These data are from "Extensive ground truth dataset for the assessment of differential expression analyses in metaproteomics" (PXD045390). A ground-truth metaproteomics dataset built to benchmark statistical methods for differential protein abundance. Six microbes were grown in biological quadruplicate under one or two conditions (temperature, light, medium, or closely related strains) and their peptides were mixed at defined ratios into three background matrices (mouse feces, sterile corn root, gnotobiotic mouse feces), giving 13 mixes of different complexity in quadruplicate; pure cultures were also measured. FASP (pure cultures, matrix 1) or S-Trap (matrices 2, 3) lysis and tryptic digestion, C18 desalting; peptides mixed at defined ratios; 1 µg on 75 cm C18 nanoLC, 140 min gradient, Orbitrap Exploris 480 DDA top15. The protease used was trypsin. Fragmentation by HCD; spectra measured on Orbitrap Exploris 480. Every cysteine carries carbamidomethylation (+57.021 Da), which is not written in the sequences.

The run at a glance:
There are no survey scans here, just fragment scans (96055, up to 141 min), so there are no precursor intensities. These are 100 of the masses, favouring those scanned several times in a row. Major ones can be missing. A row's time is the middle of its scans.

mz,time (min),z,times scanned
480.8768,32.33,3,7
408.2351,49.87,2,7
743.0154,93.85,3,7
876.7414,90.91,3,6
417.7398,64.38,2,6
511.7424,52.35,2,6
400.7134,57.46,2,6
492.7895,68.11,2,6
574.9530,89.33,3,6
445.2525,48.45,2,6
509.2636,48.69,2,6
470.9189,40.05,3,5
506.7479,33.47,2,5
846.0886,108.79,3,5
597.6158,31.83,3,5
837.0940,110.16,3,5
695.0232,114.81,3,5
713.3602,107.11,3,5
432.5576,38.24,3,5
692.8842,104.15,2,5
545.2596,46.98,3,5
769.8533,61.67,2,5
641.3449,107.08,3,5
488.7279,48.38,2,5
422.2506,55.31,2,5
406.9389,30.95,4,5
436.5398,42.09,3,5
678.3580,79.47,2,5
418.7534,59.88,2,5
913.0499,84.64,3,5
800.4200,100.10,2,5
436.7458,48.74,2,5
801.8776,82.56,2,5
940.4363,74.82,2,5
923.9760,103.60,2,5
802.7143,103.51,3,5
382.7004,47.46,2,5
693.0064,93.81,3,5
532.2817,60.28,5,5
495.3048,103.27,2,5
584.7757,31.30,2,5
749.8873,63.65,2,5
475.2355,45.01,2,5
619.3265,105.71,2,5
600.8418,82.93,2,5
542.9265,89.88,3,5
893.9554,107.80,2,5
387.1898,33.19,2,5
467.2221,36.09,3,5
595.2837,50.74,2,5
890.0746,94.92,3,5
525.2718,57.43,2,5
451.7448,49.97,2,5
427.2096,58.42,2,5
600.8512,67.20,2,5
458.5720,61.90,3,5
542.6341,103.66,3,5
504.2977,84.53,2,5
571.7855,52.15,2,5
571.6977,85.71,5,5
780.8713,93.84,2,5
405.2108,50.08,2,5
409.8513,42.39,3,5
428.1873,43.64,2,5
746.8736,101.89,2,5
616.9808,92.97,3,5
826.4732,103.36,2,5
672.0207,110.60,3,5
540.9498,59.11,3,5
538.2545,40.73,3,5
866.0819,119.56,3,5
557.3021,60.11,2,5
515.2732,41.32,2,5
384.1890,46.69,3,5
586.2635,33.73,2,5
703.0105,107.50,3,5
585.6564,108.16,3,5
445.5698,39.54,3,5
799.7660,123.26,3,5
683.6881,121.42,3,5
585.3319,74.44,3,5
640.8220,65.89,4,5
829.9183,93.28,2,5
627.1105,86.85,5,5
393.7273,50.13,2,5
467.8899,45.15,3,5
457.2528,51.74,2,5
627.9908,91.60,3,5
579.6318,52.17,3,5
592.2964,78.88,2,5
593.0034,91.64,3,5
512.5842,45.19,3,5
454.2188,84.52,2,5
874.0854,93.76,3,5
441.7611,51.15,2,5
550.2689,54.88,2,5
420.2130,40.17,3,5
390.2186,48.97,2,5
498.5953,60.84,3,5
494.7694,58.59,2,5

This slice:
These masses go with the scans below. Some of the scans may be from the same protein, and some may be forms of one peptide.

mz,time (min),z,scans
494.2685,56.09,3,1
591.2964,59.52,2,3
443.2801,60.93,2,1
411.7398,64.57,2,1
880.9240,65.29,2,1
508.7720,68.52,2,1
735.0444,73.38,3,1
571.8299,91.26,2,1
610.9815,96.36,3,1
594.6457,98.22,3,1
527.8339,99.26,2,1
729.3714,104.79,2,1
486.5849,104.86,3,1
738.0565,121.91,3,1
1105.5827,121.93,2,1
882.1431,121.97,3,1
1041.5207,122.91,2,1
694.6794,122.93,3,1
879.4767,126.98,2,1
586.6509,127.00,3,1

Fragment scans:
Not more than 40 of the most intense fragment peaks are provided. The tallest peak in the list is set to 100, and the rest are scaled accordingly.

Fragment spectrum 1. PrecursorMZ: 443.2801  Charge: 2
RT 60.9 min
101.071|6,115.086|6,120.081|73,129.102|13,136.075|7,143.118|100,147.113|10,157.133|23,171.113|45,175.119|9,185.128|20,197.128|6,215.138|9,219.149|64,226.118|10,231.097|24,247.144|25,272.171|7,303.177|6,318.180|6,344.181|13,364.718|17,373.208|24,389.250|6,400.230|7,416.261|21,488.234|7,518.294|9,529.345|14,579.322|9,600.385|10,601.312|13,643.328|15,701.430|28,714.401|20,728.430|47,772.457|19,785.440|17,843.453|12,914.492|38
Possible sequences:
1. IATAIGIAR, probability 99%
Peak identities: 157.133 a2; 175.119 y1; 185.128 b2; 416.261 y4; 529.345 y5; 600.385 y6; 701.430 y7
Likely also present: AVFVADPIENKK (3+, m/z 444.25): 147.113 y1; 171.113 b2; 318.180 b3; 389.250 y3; 518.294 y4; 728.430 y6; 843.453 y7; 914.492 y8

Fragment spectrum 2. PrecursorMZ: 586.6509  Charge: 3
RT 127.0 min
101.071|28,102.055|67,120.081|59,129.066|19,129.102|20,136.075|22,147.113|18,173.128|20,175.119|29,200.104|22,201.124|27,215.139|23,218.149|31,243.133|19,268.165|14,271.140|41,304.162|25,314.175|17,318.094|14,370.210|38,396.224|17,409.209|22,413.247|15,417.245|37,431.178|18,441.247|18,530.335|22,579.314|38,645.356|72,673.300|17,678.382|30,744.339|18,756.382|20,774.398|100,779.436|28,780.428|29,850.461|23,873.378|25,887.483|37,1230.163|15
Possible sequences:
1. GAGPLEALAQATVAVFDK, probability 99%
Peak identities: 101.071 a2; 102.055 imm. E; 120.081 imm. F; 129.066 b2; 129.102 y1-H2O; 147.113 y1; 268.165 GPL internal; 271.140 AQA internal; 396.224 b5; 409.209 y3; 579.314 y5; 678.382 y6; 779.436 y7; 780.428 b9; 850.461 y8
Likely also present: LSDDIEAEIEDLLER (3+, m/z 587.29): 175.119 y1; 201.124 b2; 304.162 y2; 417.245 y3; 431.178 b4; 645.356 y5; 673.300 b6; 744.339 b7; 774.398 y6; 873.378 b8; 887.483 y7

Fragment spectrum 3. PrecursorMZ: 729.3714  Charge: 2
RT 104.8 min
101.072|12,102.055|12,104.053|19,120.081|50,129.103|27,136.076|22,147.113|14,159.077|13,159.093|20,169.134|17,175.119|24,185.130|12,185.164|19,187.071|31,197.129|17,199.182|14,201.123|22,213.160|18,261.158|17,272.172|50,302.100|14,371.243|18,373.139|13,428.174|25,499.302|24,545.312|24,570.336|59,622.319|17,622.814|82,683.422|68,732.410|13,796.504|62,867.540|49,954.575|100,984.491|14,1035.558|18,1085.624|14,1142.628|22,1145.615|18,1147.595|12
Possible sequences:
1. ADEGMSALLAQVPR, probability 99%
Peak identities: 101.072 imm. Q; 102.055 imm. E; 104.053 imm. M; 159.077 a2; 169.134 VP-CO internal; 175.119 y1; 185.130 AL internal; 187.071 b2; 197.129 VP internal; 272.172 y2; 302.100 DEG internal; 371.243 y3; 373.139 b4; 499.302 y4; 570.336 y5; 683.422 y6; 796.504 y7; 867.540 y8; 954.575 y9; 1085.624 y10; 1142.628 y11

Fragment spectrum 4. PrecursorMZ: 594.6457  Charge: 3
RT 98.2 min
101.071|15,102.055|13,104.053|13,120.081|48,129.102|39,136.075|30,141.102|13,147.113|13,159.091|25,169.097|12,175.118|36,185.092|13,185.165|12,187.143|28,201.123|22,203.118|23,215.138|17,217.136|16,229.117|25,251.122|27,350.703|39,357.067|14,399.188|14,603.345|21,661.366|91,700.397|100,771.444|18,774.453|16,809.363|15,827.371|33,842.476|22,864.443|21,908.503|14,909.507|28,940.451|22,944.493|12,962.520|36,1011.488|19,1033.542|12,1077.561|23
Possible sequences:
1. CSEHLSLLAAPSLLDR, probability 90%
Peak identities: 102.055 imm. E; 175.118 y1; 350.703 y6²⁺; 603.345 y5; 700.397 y6; 771.444 y7; 809.363 b7-H2O; 827.371 b7; 842.476 y8; 940.451 b8; 1011.488 b9

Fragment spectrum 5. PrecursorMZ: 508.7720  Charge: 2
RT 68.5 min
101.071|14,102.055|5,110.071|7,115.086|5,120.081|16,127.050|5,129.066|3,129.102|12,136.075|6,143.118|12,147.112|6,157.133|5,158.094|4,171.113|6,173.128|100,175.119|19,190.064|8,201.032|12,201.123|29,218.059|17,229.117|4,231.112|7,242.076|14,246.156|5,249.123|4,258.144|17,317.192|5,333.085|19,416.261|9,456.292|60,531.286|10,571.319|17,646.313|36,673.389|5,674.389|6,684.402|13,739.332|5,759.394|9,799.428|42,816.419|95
Possible sequences:
1. SLGLDDVAAR, probability 99%
Peak identities: 143.118 LG-CO internal; 158.094 y1-NH3; 171.113 LG internal; 173.128 a2; 175.119 y1; 201.123 b2; 229.117 LD internal; 246.156 y2; 258.144 b3; 317.192 y3; 416.261 y4; 531.286 y5; 646.313 y6; 759.394 y7; 816.419 y8
Likely also present: GCDLDPLAR (2+, m/z 508.75): 218.059 b2; 333.085 b3; 456.292 y4; 571.319 y5; 684.402 y6; 799.428 y7

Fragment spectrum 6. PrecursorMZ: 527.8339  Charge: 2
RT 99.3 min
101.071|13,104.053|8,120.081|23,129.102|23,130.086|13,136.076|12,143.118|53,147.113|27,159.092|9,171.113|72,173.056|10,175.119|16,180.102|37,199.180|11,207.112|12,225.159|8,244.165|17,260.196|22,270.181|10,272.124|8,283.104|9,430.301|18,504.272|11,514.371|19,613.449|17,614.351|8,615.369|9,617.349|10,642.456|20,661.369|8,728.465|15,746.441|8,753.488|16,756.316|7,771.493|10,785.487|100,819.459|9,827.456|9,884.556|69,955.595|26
Possible sequences:
1. VAVGDVLLIR, probability 99%
Peak identities: 143.118 a2; 171.113 b2; 173.056 GD internal; 175.119 y1; 270.181 b3; 272.124 VGD internal; 514.371 y4; 728.465 y6; 785.487 y7; 884.556 y8; 955.595 y9

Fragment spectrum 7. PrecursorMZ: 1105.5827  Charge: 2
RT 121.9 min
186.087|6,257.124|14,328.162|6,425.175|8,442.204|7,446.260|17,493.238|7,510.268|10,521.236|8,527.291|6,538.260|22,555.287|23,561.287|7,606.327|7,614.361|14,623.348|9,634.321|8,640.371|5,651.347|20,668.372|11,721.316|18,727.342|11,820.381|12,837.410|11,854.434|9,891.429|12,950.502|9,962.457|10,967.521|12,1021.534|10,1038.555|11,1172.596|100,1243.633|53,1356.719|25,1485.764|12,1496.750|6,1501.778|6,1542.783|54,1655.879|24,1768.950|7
Possible sequences:
1. ANAANLLGELAPLAAVCDPTTK, probability 99%
Peak identities: 186.087 b2; 257.124 b3; 328.162 b4; 425.175 b5-NH3; 442.204 b5; 446.260 y4; 527.291 a6; 538.260 b6-NH3; 555.287 b6; 561.287 y5; 651.347 b7-NH3; 668.372 b7; 721.316 y6; 820.381 y7; 837.410 b9-NH3; 854.434 b9; 891.429 y8; 950.502 b10-NH3; 962.457 y9; 967.521 b10; 1021.534 b11-NH3; 1038.555 b11; 1172.596 y11; 1243.633 y12; 1356.719 y13; 1485.764 y14; 1542.783 y15; 1655.879 y16; 1768.950 y17

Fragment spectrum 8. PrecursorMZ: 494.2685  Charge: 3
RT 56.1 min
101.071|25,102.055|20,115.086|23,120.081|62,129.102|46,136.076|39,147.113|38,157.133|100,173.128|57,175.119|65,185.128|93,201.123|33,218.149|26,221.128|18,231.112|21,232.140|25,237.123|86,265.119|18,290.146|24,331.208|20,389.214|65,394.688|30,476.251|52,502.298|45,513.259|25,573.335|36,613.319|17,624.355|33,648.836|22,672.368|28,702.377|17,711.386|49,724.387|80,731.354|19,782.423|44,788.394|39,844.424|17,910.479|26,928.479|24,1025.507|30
Possible sequences:
1. LAASLDQASGHVVGR, probability 99%
Peak identities: 101.071 imm. Q; 157.133 a2; 175.119 y1; 185.128 b2; 232.140 y2; 331.208 y3; 513.259 y10²⁺; 613.319 y12²⁺; 624.355 y6; 648.836 y13²⁺; 711.386 y7; 782.423 y8; 910.479 y9; 1025.507 y10
Likely also present: QFM(ox)KPEEALVDR (3+, m/z 493.58): 290.146 y2; 389.214 y3; 502.298 y4; 573.335 y5; 702.377 y6

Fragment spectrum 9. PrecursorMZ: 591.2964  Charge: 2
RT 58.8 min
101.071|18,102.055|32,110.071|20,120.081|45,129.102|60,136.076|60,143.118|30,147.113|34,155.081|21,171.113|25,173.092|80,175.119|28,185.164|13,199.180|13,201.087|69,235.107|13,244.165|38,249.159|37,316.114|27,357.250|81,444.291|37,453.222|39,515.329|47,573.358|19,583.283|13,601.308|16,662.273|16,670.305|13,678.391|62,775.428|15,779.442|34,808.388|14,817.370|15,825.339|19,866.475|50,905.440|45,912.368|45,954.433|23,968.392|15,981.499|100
Possible sequences:
1. AEDSTYAGIVR, probability 99%
Peak identities: 102.055 imm. E; 136.076 imm. Y; 143.118 GI-CO internal; 171.113 GI internal; 173.092 a2; 175.119 y1; 201.087 b2; 235.107 YA internal; 316.114 b3; 444.291 y4; 515.329 y5; 678.391 y6; 779.442 y7; 866.475 y8; 981.499 y9

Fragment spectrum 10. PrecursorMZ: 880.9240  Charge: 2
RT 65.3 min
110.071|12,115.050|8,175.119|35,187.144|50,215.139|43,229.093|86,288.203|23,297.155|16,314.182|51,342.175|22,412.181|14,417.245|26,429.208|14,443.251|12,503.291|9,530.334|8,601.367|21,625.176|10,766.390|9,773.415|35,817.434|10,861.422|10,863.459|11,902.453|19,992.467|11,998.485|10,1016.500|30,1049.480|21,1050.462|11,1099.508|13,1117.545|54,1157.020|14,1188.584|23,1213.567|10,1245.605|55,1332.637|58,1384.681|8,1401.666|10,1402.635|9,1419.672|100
Possible sequences:
1. GGNISSGATNEGDAIEIR, probability 99%
Peak identities: 115.050 b2; 175.119 y1; 229.093 b3; 288.203 y2; 314.182 a4; 342.175 b4; 412.181 b5-NH3; 417.245 y3; 429.208 b5; 530.334 y4; 601.367 y5; 773.415 y7; 902.453 y8; 998.485 y9-H2O; 1016.500 y9; 1117.545 y10; 1188.584 y11; 1245.605 y12; 1332.637 y13; 1401.666 y14-H2O; 1402.635 y14-NH3; 1419.672 y14

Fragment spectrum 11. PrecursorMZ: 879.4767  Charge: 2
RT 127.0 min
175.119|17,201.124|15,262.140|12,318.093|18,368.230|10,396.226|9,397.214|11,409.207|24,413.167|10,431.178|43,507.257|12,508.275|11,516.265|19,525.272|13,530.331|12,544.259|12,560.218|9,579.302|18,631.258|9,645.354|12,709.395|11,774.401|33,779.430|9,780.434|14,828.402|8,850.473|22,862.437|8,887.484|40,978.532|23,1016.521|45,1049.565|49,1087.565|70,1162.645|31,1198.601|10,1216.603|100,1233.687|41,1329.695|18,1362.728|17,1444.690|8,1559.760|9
Same neutral mass as scan 2, in a different charge state and at about the same time. Shared peaks include scan 2's b5, b9, y3, y7 and y8.
Possible sequences:
1. GAGPLEALAQATVAVFDK, probability 99%
Peak identities: 262.140 y2; 368.230 a5; 396.226 b5; 409.207 y3; 507.257 b6-H2O; 508.275 y4; 525.272 b6; 709.395 b8; 779.430 y7; 780.434 b9; 850.473 y8; 978.532 y9; 1049.565 y10; 1162.645 y11; 1233.687 y12; 1362.728 y13
Likely also present: LSDDIEAEIEDLLER (2+, m/z 880.43): 175.119 y1; 201.124 b2; 431.178 b4; 530.331 y4; 544.259 b5; 645.354 y5; 774.401 y6; 887.484 y7; 1087.565 y9; 1216.603 y10; 1329.695 y11

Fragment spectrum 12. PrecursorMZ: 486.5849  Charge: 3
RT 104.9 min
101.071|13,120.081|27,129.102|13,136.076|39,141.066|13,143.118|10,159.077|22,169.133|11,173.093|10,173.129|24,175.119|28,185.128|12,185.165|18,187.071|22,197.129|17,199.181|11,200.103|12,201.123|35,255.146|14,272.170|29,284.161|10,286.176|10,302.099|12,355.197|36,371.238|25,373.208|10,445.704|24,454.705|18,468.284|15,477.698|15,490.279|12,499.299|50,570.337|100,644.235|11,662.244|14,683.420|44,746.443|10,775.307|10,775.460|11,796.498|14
The same neutral mass as scan 3, at another charge and at about the same time. Recurring here: that scan's b2, y1, y2, y3, y4, y5, y6 and y7.
Possible sequences:
1. ADEGMSALLAQVPR, probability 99%
Peak identities: 101.071 imm. Q; 159.077 a2; 169.133 VP-CO internal; 175.119 y1; 185.128 AL internal; 187.071 b2; 197.129 VP internal; 200.103 AQ internal; 255.146 y2-NH3; 272.170 y2; 302.099 DEG internal; 371.238 y3; 499.299 y4; 570.337 y5; 644.235 b7-H2O; 662.244 b7; 683.420 y6; 796.498 y7

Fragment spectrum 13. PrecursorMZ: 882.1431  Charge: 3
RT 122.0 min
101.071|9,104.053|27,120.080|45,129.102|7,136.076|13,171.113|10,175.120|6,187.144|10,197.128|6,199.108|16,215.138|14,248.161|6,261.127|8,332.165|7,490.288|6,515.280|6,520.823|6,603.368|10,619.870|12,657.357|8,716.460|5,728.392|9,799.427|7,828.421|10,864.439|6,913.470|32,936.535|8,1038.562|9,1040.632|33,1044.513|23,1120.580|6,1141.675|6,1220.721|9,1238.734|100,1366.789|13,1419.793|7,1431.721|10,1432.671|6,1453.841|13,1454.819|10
Possible sequences:
1. ITSGGVAAAANMFSGAPTPNLIILETK, probability 99%
Peak identities: 104.053 imm. M; 120.080 imm. F; 129.102 y1-H2O; 171.113 VA internal; 187.144 a2; 197.128 b2-H2O; 199.108 PT internal; 215.138 b2; 248.161 y2; 490.288 y4; 515.280 b6; 520.823 y9²⁺; 603.368 y5; 619.870 y11²⁺; 657.357 b8; 716.460 y6; 728.392 b9; 799.427 b10; 913.470 b11; 1040.632 y9; 1044.513 b12; 1141.675 y10; 1220.721 y11-H2O; 1238.734 y11; 1366.789 y13; 1453.841 y14

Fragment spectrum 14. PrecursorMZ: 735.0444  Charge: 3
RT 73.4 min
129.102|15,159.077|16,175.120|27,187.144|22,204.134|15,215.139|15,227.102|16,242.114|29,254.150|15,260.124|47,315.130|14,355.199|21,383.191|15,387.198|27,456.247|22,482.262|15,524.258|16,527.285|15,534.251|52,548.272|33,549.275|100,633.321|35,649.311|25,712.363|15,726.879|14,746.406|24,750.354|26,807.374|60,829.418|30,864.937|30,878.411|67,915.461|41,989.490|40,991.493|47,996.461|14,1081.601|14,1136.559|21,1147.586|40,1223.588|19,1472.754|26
Possible sequences:
1. TGTLTAGQPEVGVIAGPEHPDR at M+1, probability 99%
Peak identities: 159.077 b2; 175.120 y1; 187.144 TL-CO internal; 215.139 TL internal; 227.102 PE internal; 242.114 b3-H2O; 260.124 b3; 355.199 b4-H2O; 383.191 PEVG internal; 387.198 y3; 456.247 b5-H2O; 482.262 PEVGV internal; 524.258 y4; 527.285 b6-H2O; 712.363 b8-H2O; 750.354 y6; 807.374 y7; 829.418 y16²⁺; 864.937 y17²⁺; 878.411 y8; 915.461 y18²⁺; 991.493 y9; 1147.586 y11; 1472.754 y14

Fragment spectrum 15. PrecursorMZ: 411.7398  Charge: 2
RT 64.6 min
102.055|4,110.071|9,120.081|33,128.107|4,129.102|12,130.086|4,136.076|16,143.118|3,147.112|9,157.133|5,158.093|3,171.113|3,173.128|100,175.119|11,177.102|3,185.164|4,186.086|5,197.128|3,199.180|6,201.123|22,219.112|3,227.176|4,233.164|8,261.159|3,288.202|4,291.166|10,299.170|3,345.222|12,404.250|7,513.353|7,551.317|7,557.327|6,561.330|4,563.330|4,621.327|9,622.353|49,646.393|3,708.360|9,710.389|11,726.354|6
Possible sequences:
1. SIAFIGSK, probability 99%
Peak identities: 120.081 imm. F; 129.102 y1-H2O; 130.086 y1-NH3; 143.118 IG-CO internal; 147.112 y1; 171.113 IG internal; 173.128 a2; 201.123 b2; 219.112 AF internal; 233.164 FI-CO internal; 261.159 FI internal; 291.166 y3; 404.250 y4; 551.317 y5; 622.353 y6

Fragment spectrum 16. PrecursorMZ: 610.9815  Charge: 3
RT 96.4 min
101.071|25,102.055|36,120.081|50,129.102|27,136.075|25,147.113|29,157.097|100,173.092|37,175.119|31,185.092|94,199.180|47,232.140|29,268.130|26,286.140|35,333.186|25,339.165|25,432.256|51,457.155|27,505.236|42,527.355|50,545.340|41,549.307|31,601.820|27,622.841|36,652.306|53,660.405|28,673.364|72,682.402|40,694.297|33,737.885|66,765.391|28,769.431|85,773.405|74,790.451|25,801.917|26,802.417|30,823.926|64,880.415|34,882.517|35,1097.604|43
Possible sequences:
1. SPTAETFSQISHIVTGR, probability 99%
Peak identities: 101.071 imm. Q; 102.055 imm. E; 120.081 imm. F; 157.097 a2; 173.092 TA internal; 175.119 y1; 185.092 b2; 232.140 y2; 268.130 b3-H2O; 286.140 b3; 333.186 y3; 339.165 b4-H2O; 432.256 y4; 545.340 y5; 549.307 y10²⁺; 622.841 y11²⁺; 673.364 y12²⁺; 682.402 y6; 737.885 y13²⁺; 769.431 y7; 773.405 y14²⁺; 823.926 y15²⁺; 882.517 y8; 1097.604 y10

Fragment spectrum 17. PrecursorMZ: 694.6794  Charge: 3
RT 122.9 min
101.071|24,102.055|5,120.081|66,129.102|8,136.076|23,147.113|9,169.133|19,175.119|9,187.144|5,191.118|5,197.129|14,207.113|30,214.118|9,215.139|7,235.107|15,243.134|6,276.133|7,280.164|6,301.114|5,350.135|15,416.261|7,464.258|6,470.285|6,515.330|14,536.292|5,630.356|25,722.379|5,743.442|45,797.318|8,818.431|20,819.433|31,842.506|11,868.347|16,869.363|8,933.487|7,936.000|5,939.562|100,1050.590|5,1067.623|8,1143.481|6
Possible sequences:
1. AYDFDGQAFQPVLDVLQR, probability 99%
Peak identities: 101.071 imm. Q; 120.081 imm. F; 136.076 imm. Y; 169.133 PV-CO internal; 175.119 y1; 197.129 PV internal; 207.113 a2; 235.107 b2; 276.133 FQ internal; 301.114 DGQ internal; 350.135 b3; 416.261 y3; 470.285 y8²⁺; 515.330 y4; 630.356 y5; 743.442 y6; 797.318 b7; 842.506 y7; 868.347 b8; 939.562 y8; 1050.590 y9-NH3; 1067.623 y9; 1143.481 b10

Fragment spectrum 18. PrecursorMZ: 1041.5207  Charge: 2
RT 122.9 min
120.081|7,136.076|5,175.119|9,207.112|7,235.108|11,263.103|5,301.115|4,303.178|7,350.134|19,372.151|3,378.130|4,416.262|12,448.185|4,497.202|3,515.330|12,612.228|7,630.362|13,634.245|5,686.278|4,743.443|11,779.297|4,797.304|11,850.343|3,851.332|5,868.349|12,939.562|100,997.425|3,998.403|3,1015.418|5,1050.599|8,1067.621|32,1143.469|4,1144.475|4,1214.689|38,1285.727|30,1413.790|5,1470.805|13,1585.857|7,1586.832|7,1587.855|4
The same neutral mass as scan 17, in a different charge state and at about the same time. Shared peaks include that scan's b10, y1, y3, y4, y5, y6, y8 and y9.
Possible sequences:
1. AYDFDGQAFQPVLDVLQR, probability 99%
Peak identities: 120.081 imm. F; 136.076 imm. Y; 175.119 y1; 207.112 a2; 235.108 b2; 263.103 DF internal; 301.115 DGQ internal; 303.178 y2; 350.134 b3; 372.151 DGQA internal; 378.130 DFD internal; 416.262 y3; 448.185 FDGQ internal; 497.202 b4; 515.330 y4; 612.228 b5; 630.362 y5; 743.443 y6; 779.297 b7-H2O; 797.304 b7; 850.343 b8-H2O; 868.349 b8; 939.562 y8; 1015.418 b9; 1050.599 y9-NH3; 1067.621 y9; 1143.469 b10; 1144.475 b10 iso1; 1214.689 y10; 1285.727 y11; 1413.790 y12; 1470.805 y13

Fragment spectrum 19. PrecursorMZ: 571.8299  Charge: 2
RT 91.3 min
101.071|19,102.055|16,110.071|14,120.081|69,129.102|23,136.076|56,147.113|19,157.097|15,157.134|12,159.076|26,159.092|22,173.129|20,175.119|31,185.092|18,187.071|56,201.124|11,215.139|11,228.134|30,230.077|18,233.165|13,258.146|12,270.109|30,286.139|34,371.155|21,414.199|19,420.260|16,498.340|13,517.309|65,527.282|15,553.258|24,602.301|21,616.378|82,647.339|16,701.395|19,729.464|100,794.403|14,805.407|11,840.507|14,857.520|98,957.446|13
Possible sequences:
1. DAVQLVTQLR, probability 99%
Peak identities: 101.071 imm. Q; 159.076 a2; 173.129 VT-CO internal; 175.119 y1; 187.071 b2; 201.124 VT internal; 228.134 VQ internal; 258.146 a3; 286.139 b3; 414.199 b4; 420.260 y7-H2O²⁺; 517.309 y4; 527.282 b5; 616.378 y5; 729.464 y6; 857.520 y7

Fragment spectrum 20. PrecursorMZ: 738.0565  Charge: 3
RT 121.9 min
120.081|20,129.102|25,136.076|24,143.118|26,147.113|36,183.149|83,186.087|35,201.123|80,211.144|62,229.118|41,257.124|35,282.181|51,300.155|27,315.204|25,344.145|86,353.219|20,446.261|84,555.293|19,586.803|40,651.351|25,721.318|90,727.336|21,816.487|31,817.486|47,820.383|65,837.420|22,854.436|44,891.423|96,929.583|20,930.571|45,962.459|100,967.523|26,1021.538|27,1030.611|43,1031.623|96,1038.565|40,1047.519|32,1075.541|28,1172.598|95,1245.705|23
Possible sequences:
1. ANAANLLGELAPLAAVCDPTTK at M+2, probability 99%
Peak identities: 129.102 y1-H2O; 147.113 y1; 183.149 PL-CO internal; 186.087 b2; 211.144 PL internal; 257.124 b3; 282.181 LAP internal; 300.155 LGE internal; 353.219 APLA internal; 446.261 y4; 555.293 b6; 586.803 y11²⁺; 651.351 b7-NH3; 721.318 y6; 820.383 y7; 854.436 b9; 891.423 y8; 962.459 y9; 967.523 b10; 1021.538 b11-NH3; 1038.565 b11; 1075.541 y10; 1172.598 y11

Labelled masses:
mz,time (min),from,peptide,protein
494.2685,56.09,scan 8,LAASLDQASGHVVGR,P-type Zn(2+) transporter (Q1MI45)
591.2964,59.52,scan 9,AEDSTYAGIVR,P-type Zn(2+) transporter (Q1MI45)
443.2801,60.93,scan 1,IATAIGIAR,P-type Zn(2+) transporter (Q1MI45)
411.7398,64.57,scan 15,SIAFIGSK,cpaE
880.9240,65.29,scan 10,GGNISSGATNEGDAIEIR,P-type Zn(2+) transporter (Q1MI45)
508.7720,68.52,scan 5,SLGLDDVAAR,P-type Zn(2+) transporter (Q1MI45)
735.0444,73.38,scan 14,TGTLTAGQPEVGVIAGPEHPDR at M+1,P-type Zn(2+) transporter (Q1MI45)
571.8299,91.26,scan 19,DAVQLVTQLR,P-type Zn(2+) transporter (Q1MI45)
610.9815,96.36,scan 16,SPTAETFSQISHIVTGR,cpaE
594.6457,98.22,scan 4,CSEHLSLLAAPSLLDR,cpaE
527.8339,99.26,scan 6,VAVGDVLLIR,P-type Zn(2+) transporter (Q1MI45)
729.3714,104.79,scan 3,ADEGMSALLAQVPR,P-type Zn(2+) transporter (Q1MI45)
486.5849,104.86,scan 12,ADEGMSALLAQVPR,P-type Zn(2+) transporter (Q1MI45)
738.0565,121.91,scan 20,ANAANLLGELAPLAAVCDPTTK at M+2,cpaE
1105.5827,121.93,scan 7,ANAANLLGELAPLAAVCDPTTK,cpaE
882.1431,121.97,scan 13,ITSGGVAAAANMFSGAPTPNLIILETK,cpaE
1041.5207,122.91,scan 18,AYDFDGQAFQPVLDVLQR,cpaE
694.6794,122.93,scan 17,AYDFDGQAFQPVLDVLQR,cpaE
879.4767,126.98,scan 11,GAGPLEALAQATVAVFDK,P-type Zn(2+) transporter (Q1MI45)
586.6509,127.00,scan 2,GAGPLEALAQATVAVFDK,P-type Zn(2+) transporter (Q1MI45)

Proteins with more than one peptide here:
- Scans 1, 2, 3, 5, 6, 8, 9, 10, 11, 12, 14 and 19: 10 peptides of P-type Zn(2+) transporter (RL1871, Q1MI45, Rhizobium johnstonii). These scans cover residues 126-139, 157-166, 201-218, 223-233, 313-352, 356-370, 452-461, 485-494 and 559-567 of its 620 residues.
- Scans 4, 7, 13, 15, 16, 17, 18 and 20: 6 peptides of Pilus assembly protein (cpaE, Q1MMU7, Rhizobium johnstonii). These scans cover residues 66-114, 167-174, 244-277 and 391-407 of its 425 residues.